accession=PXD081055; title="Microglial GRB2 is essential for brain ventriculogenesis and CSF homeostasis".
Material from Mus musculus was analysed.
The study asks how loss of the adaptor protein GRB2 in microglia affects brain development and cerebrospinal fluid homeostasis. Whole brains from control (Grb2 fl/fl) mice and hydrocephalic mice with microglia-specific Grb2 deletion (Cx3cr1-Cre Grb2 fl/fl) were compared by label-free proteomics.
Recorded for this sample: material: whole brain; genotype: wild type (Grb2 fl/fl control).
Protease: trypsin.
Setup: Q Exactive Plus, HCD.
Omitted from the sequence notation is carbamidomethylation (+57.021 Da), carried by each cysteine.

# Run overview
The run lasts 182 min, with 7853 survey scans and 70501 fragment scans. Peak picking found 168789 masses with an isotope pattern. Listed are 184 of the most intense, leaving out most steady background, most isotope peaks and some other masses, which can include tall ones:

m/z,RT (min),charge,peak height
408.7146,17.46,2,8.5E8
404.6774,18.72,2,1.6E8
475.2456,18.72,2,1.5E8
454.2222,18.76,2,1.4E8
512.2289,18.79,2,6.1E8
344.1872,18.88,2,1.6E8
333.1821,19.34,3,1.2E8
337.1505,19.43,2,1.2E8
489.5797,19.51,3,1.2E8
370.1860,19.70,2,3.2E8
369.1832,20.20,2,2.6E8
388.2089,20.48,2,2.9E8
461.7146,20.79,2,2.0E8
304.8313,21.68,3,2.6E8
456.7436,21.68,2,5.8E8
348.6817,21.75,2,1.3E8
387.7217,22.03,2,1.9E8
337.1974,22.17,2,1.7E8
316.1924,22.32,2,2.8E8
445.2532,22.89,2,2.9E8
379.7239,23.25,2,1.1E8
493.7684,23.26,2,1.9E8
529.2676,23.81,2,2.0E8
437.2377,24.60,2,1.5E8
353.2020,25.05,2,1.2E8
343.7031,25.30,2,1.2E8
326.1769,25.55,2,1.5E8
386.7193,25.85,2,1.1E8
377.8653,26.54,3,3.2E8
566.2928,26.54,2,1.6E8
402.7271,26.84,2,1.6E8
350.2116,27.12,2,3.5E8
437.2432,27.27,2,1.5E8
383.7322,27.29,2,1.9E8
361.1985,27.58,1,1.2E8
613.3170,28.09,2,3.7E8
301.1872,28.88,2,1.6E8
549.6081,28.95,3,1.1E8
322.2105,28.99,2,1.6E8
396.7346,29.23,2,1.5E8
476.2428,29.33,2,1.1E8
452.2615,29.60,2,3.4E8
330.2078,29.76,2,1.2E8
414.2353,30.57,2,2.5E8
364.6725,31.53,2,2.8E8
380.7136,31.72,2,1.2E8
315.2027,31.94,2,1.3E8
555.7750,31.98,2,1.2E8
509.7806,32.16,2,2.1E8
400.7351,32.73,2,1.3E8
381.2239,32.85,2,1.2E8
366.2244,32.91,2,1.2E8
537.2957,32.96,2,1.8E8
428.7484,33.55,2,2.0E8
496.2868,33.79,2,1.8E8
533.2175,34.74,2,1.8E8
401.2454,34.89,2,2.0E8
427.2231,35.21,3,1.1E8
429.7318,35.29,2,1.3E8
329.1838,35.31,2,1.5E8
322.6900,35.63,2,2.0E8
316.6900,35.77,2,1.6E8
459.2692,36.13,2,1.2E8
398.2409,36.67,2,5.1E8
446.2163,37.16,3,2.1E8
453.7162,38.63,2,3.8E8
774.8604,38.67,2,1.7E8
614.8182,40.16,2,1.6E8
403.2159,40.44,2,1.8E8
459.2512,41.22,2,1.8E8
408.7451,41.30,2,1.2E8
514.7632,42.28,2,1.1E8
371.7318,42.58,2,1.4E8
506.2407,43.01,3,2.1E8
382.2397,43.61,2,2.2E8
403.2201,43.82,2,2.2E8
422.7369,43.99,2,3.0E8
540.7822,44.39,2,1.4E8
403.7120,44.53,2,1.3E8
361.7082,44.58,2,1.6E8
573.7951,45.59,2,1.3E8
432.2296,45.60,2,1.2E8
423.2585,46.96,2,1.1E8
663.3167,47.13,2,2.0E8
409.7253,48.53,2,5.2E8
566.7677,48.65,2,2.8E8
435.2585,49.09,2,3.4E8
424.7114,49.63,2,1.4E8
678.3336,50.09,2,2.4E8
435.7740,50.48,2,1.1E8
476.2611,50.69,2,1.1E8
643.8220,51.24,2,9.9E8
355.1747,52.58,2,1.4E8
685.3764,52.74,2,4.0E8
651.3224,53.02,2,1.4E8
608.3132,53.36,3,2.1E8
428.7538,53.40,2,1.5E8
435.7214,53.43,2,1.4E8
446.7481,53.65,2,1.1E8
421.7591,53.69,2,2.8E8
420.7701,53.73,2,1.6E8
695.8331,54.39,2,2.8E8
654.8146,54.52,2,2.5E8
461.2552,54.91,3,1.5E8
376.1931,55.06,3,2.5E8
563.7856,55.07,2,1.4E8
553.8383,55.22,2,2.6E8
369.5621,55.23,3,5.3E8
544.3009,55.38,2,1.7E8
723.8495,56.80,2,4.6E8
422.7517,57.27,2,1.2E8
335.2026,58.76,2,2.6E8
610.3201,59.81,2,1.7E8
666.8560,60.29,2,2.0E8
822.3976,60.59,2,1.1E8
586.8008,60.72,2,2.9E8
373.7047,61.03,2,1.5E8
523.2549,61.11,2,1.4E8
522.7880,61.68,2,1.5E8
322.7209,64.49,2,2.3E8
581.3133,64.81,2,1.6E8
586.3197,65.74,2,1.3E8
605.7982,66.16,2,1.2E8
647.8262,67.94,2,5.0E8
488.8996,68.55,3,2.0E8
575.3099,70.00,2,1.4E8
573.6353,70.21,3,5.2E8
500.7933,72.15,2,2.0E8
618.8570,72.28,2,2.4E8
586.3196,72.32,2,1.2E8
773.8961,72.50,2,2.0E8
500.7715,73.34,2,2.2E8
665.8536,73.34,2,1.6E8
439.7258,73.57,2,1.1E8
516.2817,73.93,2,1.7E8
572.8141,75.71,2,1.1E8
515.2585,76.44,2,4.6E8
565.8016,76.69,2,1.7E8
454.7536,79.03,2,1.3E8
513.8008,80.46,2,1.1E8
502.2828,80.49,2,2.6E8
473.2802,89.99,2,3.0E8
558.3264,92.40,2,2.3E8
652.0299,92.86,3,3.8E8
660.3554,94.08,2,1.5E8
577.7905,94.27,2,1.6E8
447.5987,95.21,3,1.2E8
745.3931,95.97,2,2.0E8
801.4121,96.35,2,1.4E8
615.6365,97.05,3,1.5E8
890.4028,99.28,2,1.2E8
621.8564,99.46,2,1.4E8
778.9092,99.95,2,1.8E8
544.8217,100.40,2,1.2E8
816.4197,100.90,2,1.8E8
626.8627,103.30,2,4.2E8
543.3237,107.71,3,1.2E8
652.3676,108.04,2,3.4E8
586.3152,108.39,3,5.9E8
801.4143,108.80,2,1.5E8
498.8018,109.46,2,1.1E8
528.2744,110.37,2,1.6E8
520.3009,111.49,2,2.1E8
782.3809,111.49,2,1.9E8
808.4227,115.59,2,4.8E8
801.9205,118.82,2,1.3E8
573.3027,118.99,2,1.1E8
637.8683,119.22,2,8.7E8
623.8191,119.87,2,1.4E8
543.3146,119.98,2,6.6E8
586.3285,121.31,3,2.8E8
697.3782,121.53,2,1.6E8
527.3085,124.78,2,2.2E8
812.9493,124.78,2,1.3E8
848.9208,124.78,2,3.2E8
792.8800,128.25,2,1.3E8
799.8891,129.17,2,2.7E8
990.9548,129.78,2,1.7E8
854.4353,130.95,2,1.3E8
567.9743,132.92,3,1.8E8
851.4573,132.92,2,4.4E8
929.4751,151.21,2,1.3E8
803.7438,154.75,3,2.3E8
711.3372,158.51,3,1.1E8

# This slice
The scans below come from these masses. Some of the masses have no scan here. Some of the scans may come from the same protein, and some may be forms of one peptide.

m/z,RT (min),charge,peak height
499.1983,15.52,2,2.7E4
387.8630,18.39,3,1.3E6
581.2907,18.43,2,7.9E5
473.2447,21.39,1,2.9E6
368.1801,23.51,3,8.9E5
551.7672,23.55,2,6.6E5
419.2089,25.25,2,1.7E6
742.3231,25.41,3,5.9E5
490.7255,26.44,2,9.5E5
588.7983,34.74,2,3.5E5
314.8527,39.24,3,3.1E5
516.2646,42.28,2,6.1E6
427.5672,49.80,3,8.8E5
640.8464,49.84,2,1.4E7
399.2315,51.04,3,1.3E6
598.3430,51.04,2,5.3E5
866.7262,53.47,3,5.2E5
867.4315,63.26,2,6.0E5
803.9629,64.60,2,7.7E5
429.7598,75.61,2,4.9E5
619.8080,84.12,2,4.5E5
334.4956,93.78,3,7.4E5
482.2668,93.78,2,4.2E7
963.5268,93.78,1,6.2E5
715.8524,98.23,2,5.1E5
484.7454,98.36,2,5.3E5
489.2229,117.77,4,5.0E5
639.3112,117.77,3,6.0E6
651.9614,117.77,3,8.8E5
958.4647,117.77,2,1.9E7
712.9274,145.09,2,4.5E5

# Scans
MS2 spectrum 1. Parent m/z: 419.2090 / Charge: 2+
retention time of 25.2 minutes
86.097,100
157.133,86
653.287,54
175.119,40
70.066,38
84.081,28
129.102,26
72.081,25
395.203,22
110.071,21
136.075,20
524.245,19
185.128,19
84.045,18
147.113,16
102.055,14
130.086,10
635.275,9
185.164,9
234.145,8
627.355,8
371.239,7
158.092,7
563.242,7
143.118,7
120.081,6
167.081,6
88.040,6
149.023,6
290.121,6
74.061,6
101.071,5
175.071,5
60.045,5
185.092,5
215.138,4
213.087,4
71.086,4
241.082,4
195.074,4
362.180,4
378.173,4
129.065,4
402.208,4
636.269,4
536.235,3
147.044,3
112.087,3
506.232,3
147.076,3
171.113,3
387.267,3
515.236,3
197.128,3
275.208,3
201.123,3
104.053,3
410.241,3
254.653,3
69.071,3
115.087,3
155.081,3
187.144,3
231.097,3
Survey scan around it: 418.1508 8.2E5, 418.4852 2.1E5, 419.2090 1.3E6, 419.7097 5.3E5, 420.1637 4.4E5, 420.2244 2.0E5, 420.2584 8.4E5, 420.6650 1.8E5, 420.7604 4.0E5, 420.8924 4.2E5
Proposed peptide: AIEEGYR [0.95]
Fragment ions:
175.119,y1 +R
395.203,y3 +GY
524.245,y4 +E
653.287,y5 +E
185.128,b2 +AI
158.092,y1-17
378.173,y3-17
506.232,y4-18
635.275,y5-18
157.133,a2
84.045,Imm-E-18
86.097,Imm-L/I
102.055,Imm-E
112.087,Imm-R-17
136.075,Imm-Y

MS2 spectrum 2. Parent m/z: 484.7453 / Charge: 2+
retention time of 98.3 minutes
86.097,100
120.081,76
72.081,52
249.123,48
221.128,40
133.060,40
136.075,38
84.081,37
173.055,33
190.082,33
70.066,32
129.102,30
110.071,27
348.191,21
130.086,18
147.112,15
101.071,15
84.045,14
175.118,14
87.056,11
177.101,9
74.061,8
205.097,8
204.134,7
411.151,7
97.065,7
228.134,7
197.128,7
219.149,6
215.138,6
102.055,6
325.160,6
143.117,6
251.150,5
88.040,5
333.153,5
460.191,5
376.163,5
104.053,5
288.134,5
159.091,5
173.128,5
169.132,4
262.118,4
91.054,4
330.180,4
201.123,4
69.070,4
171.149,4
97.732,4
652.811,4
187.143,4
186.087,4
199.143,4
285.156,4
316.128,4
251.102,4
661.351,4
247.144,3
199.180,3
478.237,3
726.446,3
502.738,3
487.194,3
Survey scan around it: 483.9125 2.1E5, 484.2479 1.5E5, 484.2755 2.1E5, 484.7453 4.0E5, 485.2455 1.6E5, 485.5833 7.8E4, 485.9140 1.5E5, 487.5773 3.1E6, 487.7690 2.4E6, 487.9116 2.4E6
Proposed peptide: TFVVQGFGN [0.90]
Fragment ions:
133.060,y1 +N
190.082,y2 +G
249.123,b2 +TF
348.191,b3 +V
173.055,y2-17
376.163,y4-18
330.180,b3-18
74.061,a1
221.128,a2
262.118,internal GFG
285.156,internal VQG
333.153,internal QGF
72.081,Imm-V
84.045,Imm-Q-17
87.056,Imm-N
101.071,Imm-Q
120.081,Imm-F

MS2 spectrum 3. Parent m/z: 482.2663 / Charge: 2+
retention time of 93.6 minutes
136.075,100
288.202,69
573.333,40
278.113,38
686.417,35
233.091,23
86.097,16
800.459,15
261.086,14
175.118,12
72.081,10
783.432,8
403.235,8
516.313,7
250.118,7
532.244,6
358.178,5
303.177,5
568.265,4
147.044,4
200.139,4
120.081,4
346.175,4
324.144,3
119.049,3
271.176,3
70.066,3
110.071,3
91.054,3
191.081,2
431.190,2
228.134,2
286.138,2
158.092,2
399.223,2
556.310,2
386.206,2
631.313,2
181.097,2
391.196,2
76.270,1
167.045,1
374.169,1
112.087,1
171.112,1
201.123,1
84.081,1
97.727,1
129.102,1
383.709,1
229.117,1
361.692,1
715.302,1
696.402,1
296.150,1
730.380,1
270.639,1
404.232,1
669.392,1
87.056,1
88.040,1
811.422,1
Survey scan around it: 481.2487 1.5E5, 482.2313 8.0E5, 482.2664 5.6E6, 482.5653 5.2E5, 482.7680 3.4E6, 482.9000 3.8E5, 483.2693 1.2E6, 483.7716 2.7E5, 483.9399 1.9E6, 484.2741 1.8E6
Proposed peptide: YNLGLDLR [0.99]
Fragment ions:
175.118,y1 +R
288.202,y2 +L
516.313,y4 +LD
573.333,y5 +G
686.417,y6 +L
800.459,y7 +N
278.113,b2 +YN
391.196,b3 +L
158.092,y1-17
271.176,y2-17
386.206,y3-17
556.310,y5-17
669.392,y6-17
783.432,y7-17
261.086,b2-17
374.169,b3-17
431.190,b4-17
250.118,a2
171.112,internal LG
200.139,internal NL-28
201.123,internal LD-28
228.134,internal NL
229.117,internal LD
286.138,internal GLD
399.223,internal LGLD
86.097,Imm-L/I
87.056,Imm-N
88.040,Imm-D
112.087,Imm-R-17
136.075,Imm-Y

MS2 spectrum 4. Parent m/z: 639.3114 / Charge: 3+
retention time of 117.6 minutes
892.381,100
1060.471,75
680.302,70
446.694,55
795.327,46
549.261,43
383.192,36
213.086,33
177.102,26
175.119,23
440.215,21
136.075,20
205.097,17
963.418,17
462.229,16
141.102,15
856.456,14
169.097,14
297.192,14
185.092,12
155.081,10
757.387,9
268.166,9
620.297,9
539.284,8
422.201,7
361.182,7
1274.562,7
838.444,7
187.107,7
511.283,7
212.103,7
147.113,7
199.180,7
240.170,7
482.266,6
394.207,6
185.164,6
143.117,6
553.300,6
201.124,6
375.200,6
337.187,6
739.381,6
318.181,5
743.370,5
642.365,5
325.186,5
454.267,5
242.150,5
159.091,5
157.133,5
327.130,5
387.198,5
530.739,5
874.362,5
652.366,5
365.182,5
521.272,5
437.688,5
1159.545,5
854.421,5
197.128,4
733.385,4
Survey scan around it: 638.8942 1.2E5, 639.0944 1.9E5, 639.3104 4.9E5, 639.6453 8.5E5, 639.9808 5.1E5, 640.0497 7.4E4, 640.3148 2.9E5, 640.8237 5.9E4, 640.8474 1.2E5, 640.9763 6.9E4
Proposed peptide: GFIGPGIDVPAPDMSTGER [0.99]
Fragment ions:
175.119,y1 +R
361.182,y3 +GE
462.229,y4 +T
549.261,y5 +S
680.302,y6 +M
795.327,y7 +D
892.381,y8 +P
446.694,y8(2+)
963.418,y9 +A
1060.471,y10 +P
530.739,y10(2+)
1159.545,y11 +V
1274.562,y12 +D
205.097,b2 +GF
318.181,b3 +I
375.200,b4 +G
642.365,b7 +PGI
757.387,b8 +D
856.456,b9 +V
874.362,y8-18
437.688,y8-18(2+)
739.381,b8-18
838.444,b9-18
177.102,a2
141.102,internal PA-28
155.081,internal GP
169.097,internal PA
185.092,internal PD-28
197.128,internal VP
212.103,internal GPG
213.086,internal PD
268.166,internal IGP
325.186,internal IGPG
383.192,internal PGID

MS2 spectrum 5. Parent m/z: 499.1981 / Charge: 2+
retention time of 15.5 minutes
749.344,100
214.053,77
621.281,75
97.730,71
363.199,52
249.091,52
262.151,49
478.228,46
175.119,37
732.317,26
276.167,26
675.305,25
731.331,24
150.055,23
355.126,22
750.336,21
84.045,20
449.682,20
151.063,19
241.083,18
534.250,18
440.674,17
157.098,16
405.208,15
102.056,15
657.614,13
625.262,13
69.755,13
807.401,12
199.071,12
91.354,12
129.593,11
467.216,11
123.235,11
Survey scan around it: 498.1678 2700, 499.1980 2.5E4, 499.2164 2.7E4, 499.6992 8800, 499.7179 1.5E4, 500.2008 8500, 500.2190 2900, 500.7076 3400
Proposed peptide: EENM(ox)DTSR [0.99]
Fragment ions:
175.119,y1 +R
262.151,y2 +S
363.199,y3 +T
478.228,y4 +D
625.262,y5 +M(ox)
675.305,y6-64
241.083,b2-18
355.126,b3-18
102.056,a1
84.045,Imm-E-18
Probably mixed in: TM(ox)QSEETR, charge 2, m/z 499.22; its peaks: b2 249.091, y2 276.167, y3 405.208, y4 534.250, y5 621.281, y6 749.344

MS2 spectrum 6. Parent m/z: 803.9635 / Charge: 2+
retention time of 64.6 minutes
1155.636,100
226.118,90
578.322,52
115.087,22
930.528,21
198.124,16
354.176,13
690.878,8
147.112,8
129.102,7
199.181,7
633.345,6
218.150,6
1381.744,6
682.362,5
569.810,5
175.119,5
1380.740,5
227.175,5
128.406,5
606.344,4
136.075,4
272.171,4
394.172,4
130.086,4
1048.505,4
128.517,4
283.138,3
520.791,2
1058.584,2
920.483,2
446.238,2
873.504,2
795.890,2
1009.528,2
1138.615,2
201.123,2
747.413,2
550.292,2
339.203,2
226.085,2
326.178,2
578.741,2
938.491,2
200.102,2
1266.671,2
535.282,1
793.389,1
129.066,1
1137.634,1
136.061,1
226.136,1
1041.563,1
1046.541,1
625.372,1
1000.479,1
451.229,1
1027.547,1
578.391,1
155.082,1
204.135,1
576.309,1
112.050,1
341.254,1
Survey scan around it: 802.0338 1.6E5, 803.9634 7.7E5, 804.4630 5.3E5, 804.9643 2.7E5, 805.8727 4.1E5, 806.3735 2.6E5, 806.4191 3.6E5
Proposed peptide: ILPQPQGAPVSTTVAK [0.99]
Fragment ions:
147.112,y1 +K
218.150,y2 +A
606.344,y6
873.504,y9 +APV
930.528,y10 +G
1058.584,y11 +Q
1155.636,y12 +P
578.322,y12(2+)
1380.740,y14 +PQ
690.878,y14(2+)
747.413,y15(2+) +L
227.175,b2 +IL
129.102,y1-18
130.086,y1-17
201.123,y2-17
1041.563,y11-17
520.791,y11-18(2+)
1137.634,y12-18
1138.615,y12-17
569.810,y12-17(2+)
1266.671,y13-17
633.345,y13-18(2+)
682.362,y14-17(2+)
199.181,a2
129.066,internal GA
198.124,internal PQ-28
226.118,internal PQ
283.138,internal PQG
339.203,internal LPQ
354.176,internal QPQ
451.229,internal PQPQ
1381.744,y14 isotope

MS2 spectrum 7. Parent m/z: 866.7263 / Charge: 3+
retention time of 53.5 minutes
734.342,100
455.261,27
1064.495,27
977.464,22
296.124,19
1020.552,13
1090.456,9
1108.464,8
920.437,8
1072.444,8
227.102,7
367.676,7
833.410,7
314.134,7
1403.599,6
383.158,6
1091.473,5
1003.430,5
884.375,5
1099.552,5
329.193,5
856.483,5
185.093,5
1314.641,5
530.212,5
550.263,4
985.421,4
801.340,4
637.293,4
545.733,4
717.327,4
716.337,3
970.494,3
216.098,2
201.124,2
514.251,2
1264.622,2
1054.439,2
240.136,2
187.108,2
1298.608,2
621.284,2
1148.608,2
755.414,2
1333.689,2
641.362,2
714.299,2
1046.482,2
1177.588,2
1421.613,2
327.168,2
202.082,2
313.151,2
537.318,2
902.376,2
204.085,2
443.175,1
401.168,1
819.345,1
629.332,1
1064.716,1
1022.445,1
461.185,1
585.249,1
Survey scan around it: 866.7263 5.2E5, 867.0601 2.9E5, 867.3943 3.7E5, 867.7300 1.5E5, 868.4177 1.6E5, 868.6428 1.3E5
Proposed peptide: SPSEESTTTTSPESISGSVPSSGSSGR [0.99]
Fragment ions:
550.263,y6
637.293,y7 +S
734.342,y8 +P
367.676,y8(2+)
833.410,y9 +V
920.437,y10 +S
977.464,y11 +G
1064.495,y12 +S
1177.588,y13 +I
1264.622,y14 +S
185.093,b2 +SP
401.168,b4 +SE
530.212,b5 +E
819.345,b8 +STT
1108.464,b11 +TTS
1421.613,b14 +PES
716.337,y8-18
717.327,y8-17
1046.482,y12-18
383.158,b4-18
801.340,b8-18
902.376,b9-18
1003.430,b10-18
1090.456,b11-18
1403.599,b14-18
187.108,internal SV
201.124,internal SI
227.102,internal PE
296.124,internal PSE-18
314.134,internal PSE
443.175,internal PSEE
514.251,internal PESIS

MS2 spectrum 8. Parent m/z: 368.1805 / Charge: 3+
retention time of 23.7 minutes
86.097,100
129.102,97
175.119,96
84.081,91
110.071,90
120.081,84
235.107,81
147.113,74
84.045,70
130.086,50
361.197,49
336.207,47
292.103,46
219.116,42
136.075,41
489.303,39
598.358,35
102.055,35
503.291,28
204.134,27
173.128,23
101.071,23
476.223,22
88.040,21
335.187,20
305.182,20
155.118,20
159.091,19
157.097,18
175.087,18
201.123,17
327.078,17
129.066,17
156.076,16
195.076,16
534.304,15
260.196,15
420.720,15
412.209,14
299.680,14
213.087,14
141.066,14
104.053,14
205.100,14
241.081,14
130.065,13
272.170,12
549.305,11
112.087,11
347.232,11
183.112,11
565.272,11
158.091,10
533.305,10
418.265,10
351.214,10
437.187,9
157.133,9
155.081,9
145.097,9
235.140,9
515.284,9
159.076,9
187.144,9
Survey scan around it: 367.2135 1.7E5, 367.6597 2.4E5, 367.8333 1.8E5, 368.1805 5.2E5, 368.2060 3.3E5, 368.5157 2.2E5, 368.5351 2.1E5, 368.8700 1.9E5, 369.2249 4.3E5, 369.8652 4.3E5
Proposed peptide: DFGNHQVTGK [0.99]
Fragment ions:
147.113,y1 +K
204.134,y2 +G
305.182,y3 +T
335.187,y6(2+) +HQV
420.720,y8(2+) +GN
129.102,y1-18
130.086,y1-17
515.284,y5-17
412.209,y8-17(2+)
88.040,a1
235.107,a2
437.187,internal GNHQ
84.045,Imm-Q-17
84.081,Imm-K-17
101.071,Imm-Q
110.071,Imm-H
120.081,Imm-F

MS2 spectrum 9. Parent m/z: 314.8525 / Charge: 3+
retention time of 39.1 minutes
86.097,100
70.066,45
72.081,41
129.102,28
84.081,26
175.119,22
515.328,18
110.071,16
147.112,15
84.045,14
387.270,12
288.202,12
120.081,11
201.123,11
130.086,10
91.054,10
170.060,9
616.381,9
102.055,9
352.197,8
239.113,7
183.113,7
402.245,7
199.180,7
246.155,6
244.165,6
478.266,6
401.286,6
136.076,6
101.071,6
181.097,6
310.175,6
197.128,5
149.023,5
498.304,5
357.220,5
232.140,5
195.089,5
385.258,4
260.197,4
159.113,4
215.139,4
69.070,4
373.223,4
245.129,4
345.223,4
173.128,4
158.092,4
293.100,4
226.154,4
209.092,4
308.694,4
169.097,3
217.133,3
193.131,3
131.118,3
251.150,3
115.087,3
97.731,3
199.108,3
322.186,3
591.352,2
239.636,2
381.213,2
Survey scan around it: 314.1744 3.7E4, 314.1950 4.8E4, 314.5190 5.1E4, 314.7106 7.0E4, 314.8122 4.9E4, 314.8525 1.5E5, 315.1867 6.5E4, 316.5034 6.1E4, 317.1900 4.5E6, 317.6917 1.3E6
Proposed peptide: LTHIPAYK [0.99]
Fragment ions:
147.112,y1 +K
310.175,y2 +Y
381.213,y3 +A
478.266,y4 +P
239.636,y4(2+)
591.352,y5 +I
215.139,b2 +LT
352.197,b3 +H
129.102,y1-18
130.086,y1-17
197.128,b2-18
70.066,Imm-P
84.081,Imm-K-17
86.097,Imm-L/I
110.071,Imm-H
136.076,Imm-Y

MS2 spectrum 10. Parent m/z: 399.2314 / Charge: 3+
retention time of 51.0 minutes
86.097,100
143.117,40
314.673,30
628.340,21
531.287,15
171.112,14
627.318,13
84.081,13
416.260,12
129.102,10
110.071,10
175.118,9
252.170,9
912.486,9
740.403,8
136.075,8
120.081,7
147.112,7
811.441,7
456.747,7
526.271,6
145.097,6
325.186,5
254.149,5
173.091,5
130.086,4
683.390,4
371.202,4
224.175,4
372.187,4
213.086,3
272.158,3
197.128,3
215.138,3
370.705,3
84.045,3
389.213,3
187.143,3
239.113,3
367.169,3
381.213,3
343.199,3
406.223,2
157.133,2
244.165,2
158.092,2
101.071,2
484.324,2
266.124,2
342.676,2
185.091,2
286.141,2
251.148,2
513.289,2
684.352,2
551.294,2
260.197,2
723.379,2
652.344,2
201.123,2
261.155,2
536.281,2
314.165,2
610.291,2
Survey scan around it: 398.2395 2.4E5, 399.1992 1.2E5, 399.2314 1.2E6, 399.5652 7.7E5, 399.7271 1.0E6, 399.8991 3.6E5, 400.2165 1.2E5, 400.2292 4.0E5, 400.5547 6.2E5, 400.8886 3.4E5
Proposed peptide: IGITAITHQNK [0.99]
Fragment ions:
147.112,y1 +K
261.155,y2 +N
389.213,y3 +Q
526.271,y4 +H
627.318,y5 +T
314.165,y5(2+)
740.403,y6 +I
370.705,y6(2+)
811.441,y7 +A
406.223,y7(2+)
912.486,y8 +T
456.747,y8(2+)
513.289,y9(2+) +I
171.112,b2 +IG
129.102,y1-18
130.086,y1-17
371.202,y3-18
372.187,y3-17
610.291,y5-17
723.379,y6-17
143.117,a2
145.097,internal TA-28
173.091,internal TA
187.143,internal IT-28
197.128,internal IT-18
215.138,internal IT
239.113,internal TH
254.149,internal GIT-18
266.124,internal HQ
272.158,internal GIT
343.199,internal GITA
367.169,internal THQ
84.045,Imm-Q-17
84.081,Imm-K-17
86.097,Imm-L/I
101.071,Imm-Q
110.071,Imm-H

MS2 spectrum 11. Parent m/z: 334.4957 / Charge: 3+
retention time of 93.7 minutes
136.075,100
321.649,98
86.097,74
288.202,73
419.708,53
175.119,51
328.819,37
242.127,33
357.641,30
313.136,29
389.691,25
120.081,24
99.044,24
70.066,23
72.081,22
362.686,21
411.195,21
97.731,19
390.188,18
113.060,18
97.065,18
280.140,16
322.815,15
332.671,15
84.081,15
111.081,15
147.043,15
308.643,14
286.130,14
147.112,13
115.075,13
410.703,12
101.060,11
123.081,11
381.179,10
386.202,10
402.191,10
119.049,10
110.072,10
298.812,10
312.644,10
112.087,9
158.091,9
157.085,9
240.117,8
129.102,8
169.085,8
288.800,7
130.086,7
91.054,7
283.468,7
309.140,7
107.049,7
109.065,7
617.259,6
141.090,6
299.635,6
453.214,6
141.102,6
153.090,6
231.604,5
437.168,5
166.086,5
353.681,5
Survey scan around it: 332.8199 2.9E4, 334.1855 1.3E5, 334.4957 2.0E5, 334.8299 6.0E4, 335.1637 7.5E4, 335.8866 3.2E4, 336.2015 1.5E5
Proposed peptide: YNLGLDLR and a calcium ion in place of two protons (+37.947 Da), position not fixed by the fragments [0.90]
Fragment ions:
175.119,y1 +R
288.202,y2 +L
362.686,y6(2+)
242.127,y6(3+)
419.708,y7(2+) +N
280.140,y7(3+)
158.091,y1-17
353.681,y6-18(2+)
410.703,y7-18(2+)
411.195,y7-17(2+)
328.819,p-17(3+)
437.168,internal LGLD(ca)
86.097,Imm-L/I
112.087,Imm-R-17
136.075,Imm-Y

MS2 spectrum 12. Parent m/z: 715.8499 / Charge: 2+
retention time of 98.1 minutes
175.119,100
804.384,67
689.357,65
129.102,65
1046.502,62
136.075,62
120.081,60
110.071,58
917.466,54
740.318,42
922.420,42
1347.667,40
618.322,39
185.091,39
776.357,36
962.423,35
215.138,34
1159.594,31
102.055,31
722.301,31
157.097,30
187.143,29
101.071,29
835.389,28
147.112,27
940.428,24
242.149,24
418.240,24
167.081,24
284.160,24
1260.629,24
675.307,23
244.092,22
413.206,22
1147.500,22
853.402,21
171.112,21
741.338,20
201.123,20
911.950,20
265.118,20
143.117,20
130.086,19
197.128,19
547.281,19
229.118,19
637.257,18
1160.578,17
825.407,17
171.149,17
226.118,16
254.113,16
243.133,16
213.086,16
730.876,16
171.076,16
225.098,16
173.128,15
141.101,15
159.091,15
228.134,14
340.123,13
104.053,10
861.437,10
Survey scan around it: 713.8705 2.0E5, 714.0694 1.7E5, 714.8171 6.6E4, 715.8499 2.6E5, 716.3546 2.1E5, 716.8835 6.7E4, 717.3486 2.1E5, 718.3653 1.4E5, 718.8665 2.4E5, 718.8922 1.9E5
Proposed peptide: GLINAWTAAENDR [0.70]
Fragment ions:
175.119,y1 +R
675.307,y6
776.357,y7 +T
962.423,y8 +W
1147.500,y10 +NA
171.112,b2 +GL
143.117,a2
102.055,Imm-E
159.091,Imm-W

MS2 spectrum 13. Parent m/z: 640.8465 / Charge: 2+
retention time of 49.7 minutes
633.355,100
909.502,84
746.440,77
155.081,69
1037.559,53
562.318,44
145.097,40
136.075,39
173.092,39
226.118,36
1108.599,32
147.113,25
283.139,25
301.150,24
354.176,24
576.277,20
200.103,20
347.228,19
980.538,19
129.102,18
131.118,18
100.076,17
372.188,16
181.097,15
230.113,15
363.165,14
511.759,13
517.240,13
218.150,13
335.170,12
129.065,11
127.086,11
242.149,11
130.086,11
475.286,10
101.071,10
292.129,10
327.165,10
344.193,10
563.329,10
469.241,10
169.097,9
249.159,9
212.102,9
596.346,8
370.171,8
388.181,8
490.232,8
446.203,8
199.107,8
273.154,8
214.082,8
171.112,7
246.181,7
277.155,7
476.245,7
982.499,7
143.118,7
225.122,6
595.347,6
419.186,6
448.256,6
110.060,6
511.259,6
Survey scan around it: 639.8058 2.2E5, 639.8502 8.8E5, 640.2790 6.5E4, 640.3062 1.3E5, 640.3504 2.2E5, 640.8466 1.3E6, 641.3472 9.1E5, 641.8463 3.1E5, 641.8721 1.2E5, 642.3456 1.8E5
Proposed peptide: ATAGAYIASQTVK [0.99]
Fragment ions:
147.113,y1 +K
246.181,y2 +V
347.228,y3 +T
475.286,y4 +Q
562.318,y5 +S
633.355,y6 +A
746.440,y7 +I
909.502,y8 +Y
980.538,y9 +A
1037.559,y10 +G
1108.599,y11 +A
173.092,b2 +AT
301.150,b4 +AG
372.188,b5 +A
129.102,y1-18
130.086,y1-17
155.081,b2-18
226.118,b3-18
283.139,b4-18
354.176,b5-18
517.240,b6-18
145.097,a2
273.154,a4
344.193,a5
129.065,internal AG
200.103,internal AGA
212.102,internal QT-18
230.113,internal QT
249.159,internal YI-28
277.155,internal YI
292.129,internal GAY
363.165,internal AGAY
388.181,internal ASQT
101.071,Imm-Q
136.075,Imm-Y

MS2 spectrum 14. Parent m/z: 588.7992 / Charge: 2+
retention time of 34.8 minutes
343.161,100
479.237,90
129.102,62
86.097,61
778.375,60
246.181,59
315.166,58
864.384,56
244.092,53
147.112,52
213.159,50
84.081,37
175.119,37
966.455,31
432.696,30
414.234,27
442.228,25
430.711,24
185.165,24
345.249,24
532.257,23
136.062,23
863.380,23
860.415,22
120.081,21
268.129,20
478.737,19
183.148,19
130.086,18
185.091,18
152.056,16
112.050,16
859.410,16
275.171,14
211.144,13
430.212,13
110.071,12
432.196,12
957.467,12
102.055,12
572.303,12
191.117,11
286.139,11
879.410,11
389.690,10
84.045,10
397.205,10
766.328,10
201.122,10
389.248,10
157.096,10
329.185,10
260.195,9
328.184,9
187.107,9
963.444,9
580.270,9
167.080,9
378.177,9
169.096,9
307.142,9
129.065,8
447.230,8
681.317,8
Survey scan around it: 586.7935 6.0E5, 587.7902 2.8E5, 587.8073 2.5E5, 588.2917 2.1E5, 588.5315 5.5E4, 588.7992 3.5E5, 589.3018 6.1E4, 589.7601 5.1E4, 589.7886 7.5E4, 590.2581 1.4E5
Proposed peptide: LPSTPTTTACK [0.99]
Fragment ions:
147.112,y1 +K
307.142,y2 +C
378.177,y3 +A
580.270,y5 +TT
681.317,y6 +T
778.375,y7 +P
389.690,y7(2+)
966.455,y9 +ST
532.257,y10(2+) +P
211.144,b2 +LP
129.102,y1-18
130.086,y1-17
183.148,a2
268.129,internal PST-18
286.139,internal PST
84.081,Imm-K-17
86.097,Imm-L/I

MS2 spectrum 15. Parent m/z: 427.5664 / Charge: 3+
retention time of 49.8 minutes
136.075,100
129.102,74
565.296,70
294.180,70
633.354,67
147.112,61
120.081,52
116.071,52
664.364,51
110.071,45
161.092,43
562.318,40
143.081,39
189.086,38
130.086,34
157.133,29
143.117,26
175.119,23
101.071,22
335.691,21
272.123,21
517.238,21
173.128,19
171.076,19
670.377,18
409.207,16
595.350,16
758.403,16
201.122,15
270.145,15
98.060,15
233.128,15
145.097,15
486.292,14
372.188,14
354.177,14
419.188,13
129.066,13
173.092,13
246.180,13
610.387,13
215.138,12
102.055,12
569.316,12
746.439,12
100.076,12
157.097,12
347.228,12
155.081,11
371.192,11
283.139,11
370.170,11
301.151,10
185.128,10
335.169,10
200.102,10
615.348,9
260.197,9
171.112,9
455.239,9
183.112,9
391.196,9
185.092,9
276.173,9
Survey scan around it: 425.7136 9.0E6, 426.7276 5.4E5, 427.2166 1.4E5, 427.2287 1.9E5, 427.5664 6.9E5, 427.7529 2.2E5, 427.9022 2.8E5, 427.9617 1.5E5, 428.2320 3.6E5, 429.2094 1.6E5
The same neutral mass as scan 13, at another charge and at about the same time. Shared peaks include that scan's b4, b5, y1, y2, y3, y5, y6 and y7.
Proposed peptide: ATAGAYIASQTVK [0.99]
Fragment ions:
147.112,y1 +K
246.180,y2 +V
347.228,y3 +T
562.318,y5 +SQ
633.354,y6 +A
746.439,y7 +I
173.092,b2 +AT
301.151,b4 +AG
372.188,b5 +A
129.102,y1-18
130.086,y1-17
615.348,y6-18
155.081,b2-18
283.139,b4-18
354.177,b5-18
517.238,b6-18
145.097,a2
200.102,internal AGA
101.071,Imm-Q
136.075,Imm-Y

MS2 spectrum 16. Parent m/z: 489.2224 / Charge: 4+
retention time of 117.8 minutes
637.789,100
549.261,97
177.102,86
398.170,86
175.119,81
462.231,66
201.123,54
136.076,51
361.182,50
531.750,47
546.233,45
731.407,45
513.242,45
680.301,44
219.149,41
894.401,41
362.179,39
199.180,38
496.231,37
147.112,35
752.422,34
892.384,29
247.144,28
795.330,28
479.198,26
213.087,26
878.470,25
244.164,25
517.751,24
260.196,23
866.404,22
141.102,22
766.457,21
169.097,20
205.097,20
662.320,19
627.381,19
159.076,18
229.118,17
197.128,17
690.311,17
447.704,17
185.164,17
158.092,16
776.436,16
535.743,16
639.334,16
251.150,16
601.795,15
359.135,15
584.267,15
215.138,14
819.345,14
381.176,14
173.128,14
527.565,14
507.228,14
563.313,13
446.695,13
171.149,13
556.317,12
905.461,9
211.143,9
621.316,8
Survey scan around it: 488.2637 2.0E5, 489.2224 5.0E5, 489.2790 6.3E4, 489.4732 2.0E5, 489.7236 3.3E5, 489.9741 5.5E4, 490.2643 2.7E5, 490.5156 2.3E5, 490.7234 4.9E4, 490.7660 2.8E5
Relative to scan 4, the neutral mass is about 37.95 Da heavier. Shared peaks include scan 4's b2, y1, y3, y4, y5, y6, y8 and y8(2+). Moved by the same mass: that scan's b8 to 795.330, b9 to 894.401.
Proposed peptide: GFIGPGIDVPAPDMSTGER with a calcium ion in place of two protons (+37.947 Da); the site is not settled [0.90]
Fragment ions:
175.119,y1 +R
361.182,y3 +GE
462.231,y4 +T
549.261,y5 +S
680.301,y6 +M
398.170,y7(2+) +D
892.384,y8 +P
446.695,y8(2+)
205.097,b2 +GF
795.330,b8
894.401,b9 +V
158.092,y1-17
177.102,a2
866.404,a9
381.176,internal PAPD

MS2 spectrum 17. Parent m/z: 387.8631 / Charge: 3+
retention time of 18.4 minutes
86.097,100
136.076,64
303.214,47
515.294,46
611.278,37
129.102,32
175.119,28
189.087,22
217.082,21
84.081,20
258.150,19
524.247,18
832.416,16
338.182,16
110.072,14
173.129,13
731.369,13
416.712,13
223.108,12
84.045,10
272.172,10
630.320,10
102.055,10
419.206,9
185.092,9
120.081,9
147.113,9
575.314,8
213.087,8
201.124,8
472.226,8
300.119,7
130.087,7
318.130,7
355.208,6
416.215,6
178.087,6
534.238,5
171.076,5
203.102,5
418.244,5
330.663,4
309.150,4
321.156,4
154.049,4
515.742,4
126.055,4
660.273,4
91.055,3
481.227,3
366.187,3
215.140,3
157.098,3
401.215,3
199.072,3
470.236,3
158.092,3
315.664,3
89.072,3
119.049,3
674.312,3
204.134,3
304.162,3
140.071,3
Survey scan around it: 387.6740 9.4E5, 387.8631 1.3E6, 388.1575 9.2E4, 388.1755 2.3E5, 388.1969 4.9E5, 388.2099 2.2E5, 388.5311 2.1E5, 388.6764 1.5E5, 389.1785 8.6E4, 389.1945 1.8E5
Proposed peptide: LSETTDPDKR [0.99]
Fragment ions:
175.119,y1 +R
303.214,y2 +K
418.244,y3 +D
515.294,y4 +P
258.150,y4(2+)
630.320,y5 +D
315.664,y5(2+)
731.369,y6 +T
366.187,y6(2+)
832.416,y7 +T
416.712,y7(2+)
321.156,y8(3+) +E
201.124,b2 +LS
158.092,y1-17
401.215,y3-17
472.226,y8-18(2+)
515.742,y9-18(2+)
173.129,a2
185.092,internal DP-28
189.087,internal SE-28
199.072,internal SE-18
203.102,internal TT
213.087,internal DP
217.082,internal SE
300.119,internal SET-18
318.130,internal SET
84.045,Imm-E-18
84.081,Imm-K-17
86.097,Imm-L/I
102.055,Imm-E

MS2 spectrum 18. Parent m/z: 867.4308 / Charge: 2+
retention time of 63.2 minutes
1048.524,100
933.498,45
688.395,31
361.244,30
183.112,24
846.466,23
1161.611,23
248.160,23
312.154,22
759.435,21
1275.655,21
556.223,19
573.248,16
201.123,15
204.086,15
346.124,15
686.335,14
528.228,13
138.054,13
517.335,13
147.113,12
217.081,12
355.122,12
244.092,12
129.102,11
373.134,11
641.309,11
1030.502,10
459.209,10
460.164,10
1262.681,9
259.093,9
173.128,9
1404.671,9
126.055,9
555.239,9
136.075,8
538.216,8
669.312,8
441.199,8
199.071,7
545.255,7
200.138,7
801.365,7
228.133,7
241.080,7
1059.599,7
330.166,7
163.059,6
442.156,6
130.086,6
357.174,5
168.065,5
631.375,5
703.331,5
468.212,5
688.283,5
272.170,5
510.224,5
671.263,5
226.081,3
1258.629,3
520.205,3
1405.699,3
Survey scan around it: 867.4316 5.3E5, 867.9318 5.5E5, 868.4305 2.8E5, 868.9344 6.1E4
Proposed peptide: LSEENIDSSAGNGVLTK [0.99]
Fragment ions:
147.113,y1 +K
248.160,y2 +T
361.244,y3 +L
517.335,y5 +GV
631.375,y6 +N
688.395,y7 +G
759.435,y8 +A
846.466,y9 +S
933.498,y10 +S
1048.524,y11 +D
1161.611,y12 +I
1275.655,y13 +N
201.123,b2 +LS
330.166,b3 +E
459.209,b4 +E
573.248,b5 +N
686.335,b6 +I
801.365,b7 +D
129.102,y1-18
130.086,y1-17
1258.629,y13-17
183.112,b2-18
312.154,b3-18
441.199,b4-18
555.239,b5-18
556.223,b5-17
669.312,b6-17
173.128,a2
545.255,a5
199.071,internal SE-18
200.138,internal NI-28
217.081,internal SE
226.081,internal EN-18
228.133,internal NI
241.080,internal EE-18
244.092,internal EN
259.093,internal EE
346.124,internal SEE
355.122,internal EEN-18
357.174,internal ENI
373.134,internal EEN
460.164,internal SEEN

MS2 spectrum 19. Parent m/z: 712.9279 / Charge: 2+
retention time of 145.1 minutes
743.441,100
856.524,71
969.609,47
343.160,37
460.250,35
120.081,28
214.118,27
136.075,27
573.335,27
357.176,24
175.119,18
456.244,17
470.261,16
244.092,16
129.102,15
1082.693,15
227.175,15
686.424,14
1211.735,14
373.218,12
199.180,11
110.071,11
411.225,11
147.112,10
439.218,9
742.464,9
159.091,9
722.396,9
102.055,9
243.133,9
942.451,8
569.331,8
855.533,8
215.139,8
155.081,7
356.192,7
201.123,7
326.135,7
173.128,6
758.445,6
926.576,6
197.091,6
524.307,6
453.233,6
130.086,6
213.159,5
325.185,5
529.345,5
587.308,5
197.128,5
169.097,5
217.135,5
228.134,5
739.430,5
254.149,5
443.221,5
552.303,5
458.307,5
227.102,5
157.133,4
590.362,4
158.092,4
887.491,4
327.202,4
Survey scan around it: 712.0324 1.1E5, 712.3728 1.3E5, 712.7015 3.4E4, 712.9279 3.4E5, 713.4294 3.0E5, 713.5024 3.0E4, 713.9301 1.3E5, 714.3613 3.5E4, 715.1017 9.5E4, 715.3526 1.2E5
Proposed peptide: VNELLLGILSPTR [0.99]
Fragment ions:
175.119,y1 +R
373.218,y3 +PT
460.250,y4 +S
573.335,y5 +L
686.424,y6 +I
743.441,y7 +G
856.524,y8 +L
969.609,y9 +L
1082.693,y10 +L
1211.735,y11 +E
214.118,b2 +VN
343.160,b3 +E
456.244,b4 +L
569.331,b5 +L
739.430,b7 +LG
158.092,y1-17
356.192,y3-17
443.221,y4-17
197.091,b2-17
326.135,b3-17
439.218,b4-17
552.303,b5-17
173.128,internal LS-28
199.180,internal LL-28
201.123,internal LS
215.139,internal EL-28
227.175,internal LL
243.133,internal EL
244.092,internal NE
357.176,internal NEL
470.261,internal NELL
102.055,Imm-E

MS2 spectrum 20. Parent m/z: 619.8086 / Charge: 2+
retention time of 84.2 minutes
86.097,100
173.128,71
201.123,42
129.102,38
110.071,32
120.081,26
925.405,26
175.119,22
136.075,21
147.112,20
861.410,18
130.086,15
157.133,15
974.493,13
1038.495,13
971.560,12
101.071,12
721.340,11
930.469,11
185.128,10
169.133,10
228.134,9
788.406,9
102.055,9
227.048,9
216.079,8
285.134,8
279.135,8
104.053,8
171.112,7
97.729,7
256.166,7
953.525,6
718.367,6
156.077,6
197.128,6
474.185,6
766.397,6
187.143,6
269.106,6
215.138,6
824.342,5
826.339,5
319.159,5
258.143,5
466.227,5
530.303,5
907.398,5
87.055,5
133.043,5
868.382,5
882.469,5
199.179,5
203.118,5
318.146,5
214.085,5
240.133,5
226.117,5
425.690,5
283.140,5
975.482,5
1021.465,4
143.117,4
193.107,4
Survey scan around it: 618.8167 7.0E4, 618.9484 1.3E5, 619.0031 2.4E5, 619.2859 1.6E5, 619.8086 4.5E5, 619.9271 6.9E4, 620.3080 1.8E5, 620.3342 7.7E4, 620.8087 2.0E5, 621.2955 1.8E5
Proposed peptide: SILGM(ox)TPGFGDK [0.99]
Fragment ions:
147.112,y1 +K
319.159,y3 +GD
466.227,y4 +F
721.340,y7 +TPG
868.382,y8 +M(ox)
925.405,y9 +G
1038.495,y10 +L
201.123,b2 +SI
129.102,y1-18
130.086,y1-17
425.690,y8-18(2+)
861.410,y9-64
907.398,y9-18
974.493,y10-64
1021.465,y10-17
173.128,a2
143.117,internal LG-28
171.112,internal LG
318.146,internal LGM(ox)
86.097,Imm-L/I
104.053,Imm-M
120.081,Imm-F

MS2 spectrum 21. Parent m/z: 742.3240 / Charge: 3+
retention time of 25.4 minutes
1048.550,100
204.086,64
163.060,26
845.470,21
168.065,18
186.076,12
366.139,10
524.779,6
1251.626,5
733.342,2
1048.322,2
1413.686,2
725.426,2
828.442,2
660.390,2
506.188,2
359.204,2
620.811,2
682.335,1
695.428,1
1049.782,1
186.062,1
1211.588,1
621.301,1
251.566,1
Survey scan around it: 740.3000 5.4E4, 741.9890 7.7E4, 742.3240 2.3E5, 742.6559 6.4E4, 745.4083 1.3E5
Proposed peptide: none found

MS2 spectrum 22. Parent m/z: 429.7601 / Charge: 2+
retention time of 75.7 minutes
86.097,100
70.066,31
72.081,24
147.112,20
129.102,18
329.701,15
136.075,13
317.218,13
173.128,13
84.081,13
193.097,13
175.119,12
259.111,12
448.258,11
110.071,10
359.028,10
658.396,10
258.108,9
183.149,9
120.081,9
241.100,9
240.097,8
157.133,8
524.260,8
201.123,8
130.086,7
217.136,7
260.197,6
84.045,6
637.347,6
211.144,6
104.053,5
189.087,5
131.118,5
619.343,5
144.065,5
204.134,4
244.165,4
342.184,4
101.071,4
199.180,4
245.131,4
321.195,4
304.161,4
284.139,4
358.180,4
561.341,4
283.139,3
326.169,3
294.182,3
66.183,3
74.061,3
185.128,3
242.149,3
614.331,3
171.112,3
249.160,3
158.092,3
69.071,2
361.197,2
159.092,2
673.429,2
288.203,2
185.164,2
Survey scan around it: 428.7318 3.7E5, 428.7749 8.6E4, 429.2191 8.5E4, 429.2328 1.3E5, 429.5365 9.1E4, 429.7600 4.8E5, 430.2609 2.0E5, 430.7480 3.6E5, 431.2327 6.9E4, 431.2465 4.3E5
Proposed peptide: LSPIMLGK [0.99]
Fragment ions:
147.112,y1 +K
204.134,y2 +G
317.218,y3 +L
448.258,y4 +M
561.341,y5 +I
658.396,y6 +P
329.701,y6(2+)
201.123,b2 +LS
129.102,y1-18
130.086,y1-17
173.128,a2
171.112,internal LG
183.149,internal PI-28
211.144,internal PI
217.136,internal IM-28
245.131,internal IM
342.184,internal PIM
70.066,Imm-P
84.081,Imm-K-17
86.097,Imm-L/I
104.053,Imm-M

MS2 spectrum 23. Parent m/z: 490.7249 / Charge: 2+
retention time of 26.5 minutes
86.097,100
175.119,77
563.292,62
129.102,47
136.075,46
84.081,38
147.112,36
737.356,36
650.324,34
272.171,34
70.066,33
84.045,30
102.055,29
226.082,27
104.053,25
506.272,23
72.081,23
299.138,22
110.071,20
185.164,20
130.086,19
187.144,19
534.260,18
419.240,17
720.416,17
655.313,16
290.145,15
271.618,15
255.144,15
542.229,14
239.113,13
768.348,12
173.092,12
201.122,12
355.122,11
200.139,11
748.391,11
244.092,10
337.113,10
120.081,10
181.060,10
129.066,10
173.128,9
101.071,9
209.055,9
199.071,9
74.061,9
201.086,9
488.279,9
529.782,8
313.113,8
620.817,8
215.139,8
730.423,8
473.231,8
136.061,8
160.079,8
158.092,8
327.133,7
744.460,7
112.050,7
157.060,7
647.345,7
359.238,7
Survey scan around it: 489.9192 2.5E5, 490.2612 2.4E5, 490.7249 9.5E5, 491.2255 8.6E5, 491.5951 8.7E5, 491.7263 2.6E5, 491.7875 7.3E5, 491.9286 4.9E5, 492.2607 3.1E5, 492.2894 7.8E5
Proposed peptide: ENSSGSFPR [0.99]
Fragment ions:
175.119,y1 +R
272.171,y2 +P
419.240,y3 +F
506.272,y4 +S
563.292,y5 +G
650.324,y6 +S
737.356,y7 +S
244.092,b2 +EN
158.092,y1-17
255.144,y2-17
226.082,b2-18
313.113,b3-18
102.055,a1
70.066,Imm-P
84.045,Imm-E-18
120.081,Imm-F

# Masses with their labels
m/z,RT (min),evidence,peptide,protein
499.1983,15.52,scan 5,EENM(ox)DTSR,Zer1
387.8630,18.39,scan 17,LSETTDPDKR,Cars1
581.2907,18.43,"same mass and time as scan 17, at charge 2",LSETTDPDKR,Cars1
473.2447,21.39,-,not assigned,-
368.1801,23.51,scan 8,DFGNHQVTGK,Relch
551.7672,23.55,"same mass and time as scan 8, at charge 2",DFGNHQVTGK,Relch
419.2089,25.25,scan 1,AIEEGYR,Epha4 (or a close relative)
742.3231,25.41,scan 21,not assigned,-
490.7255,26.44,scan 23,ENSSGSFPR,Relch
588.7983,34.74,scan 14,LPSTPTTTACK,Larp4b
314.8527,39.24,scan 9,LTHIPAYK,Zer1
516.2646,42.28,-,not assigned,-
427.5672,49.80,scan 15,ATAGAYIASQTVK,Psmb5
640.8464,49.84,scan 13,ATAGAYIASQTVK,Psmb5
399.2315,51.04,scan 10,IGITAITHQNK,Epha4
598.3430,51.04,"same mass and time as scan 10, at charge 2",IGITAITHQNK,Epha4
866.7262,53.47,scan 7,SPSEESTTTTSPESISGSVPSSGSSGR,Rad23a
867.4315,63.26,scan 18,LSEENIDSSAGNGVLTK,Relch
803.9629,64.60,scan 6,ILPQPQGAPVSTTVAK,Rimbp2
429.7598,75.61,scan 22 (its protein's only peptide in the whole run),LSPIMLGK,Desi1 (rests on one peptide)
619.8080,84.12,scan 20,SILGM(ox)TPGFGDK,Glud1
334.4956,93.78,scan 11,YNLGLDLR + a calcium ion in place of two protons (+37.947 Da) (site open),Glud1
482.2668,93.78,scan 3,YNLGLDLR,Glud1
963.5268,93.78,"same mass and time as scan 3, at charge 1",YNLGLDLR,Glud1
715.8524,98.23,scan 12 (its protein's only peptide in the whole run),GLINAWTAAENDR (uncertain),"Edil3, if the peptide is right (rests on one peptide)"
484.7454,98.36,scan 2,TFVVQGFGN,Glud1
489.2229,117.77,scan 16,GFIGPGIDVPAPDMSTGER with a calcium ion in place of two protons (+37.947 Da) (unlocalised),Glud1
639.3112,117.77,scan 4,GFIGPGIDVPAPDMSTGER,Glud1
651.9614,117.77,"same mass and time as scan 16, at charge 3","GFIGPGIDVPAPDMSTGER, carrying a calcium ion in place of two protons (+37.947 Da) at an undetermined site",Glud1
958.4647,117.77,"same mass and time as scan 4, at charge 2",GFIGPGIDVPAPDMSTGER,Glud1
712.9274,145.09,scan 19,VNELLLGILSPTR,Zer1

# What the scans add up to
- Scans 1 and 10: 2 peptides of Ephrin type-A receptor 4 (Epha4, Q03137). These scans cover residues 836-842 and 954-964 of its 986 residues. 1 of the peptides could also come from a close relative.
- Scans 2, 3, 4, 11, 16 and 20: 4 peptides of Glutamate dehydrogenase 1, mitochondrial (Glud1, P26443). These scans cover residues 213-231, 291-311 and 528-535 of its 558 residues.
- Scans 5, 9 and 19: 3 peptides of Protein zer-1 homolog (Zer1, Q80ZJ6). These scans cover residues 352-359, 491-503 and 772-779 of its 779 residues.
- Scans 8, 18 and 23: 3 peptides of RAB11-binding protein RELCH (Relch, Q148V7). These scans cover residues 310-319, 451-459 and 888-904 of its 1216 residues.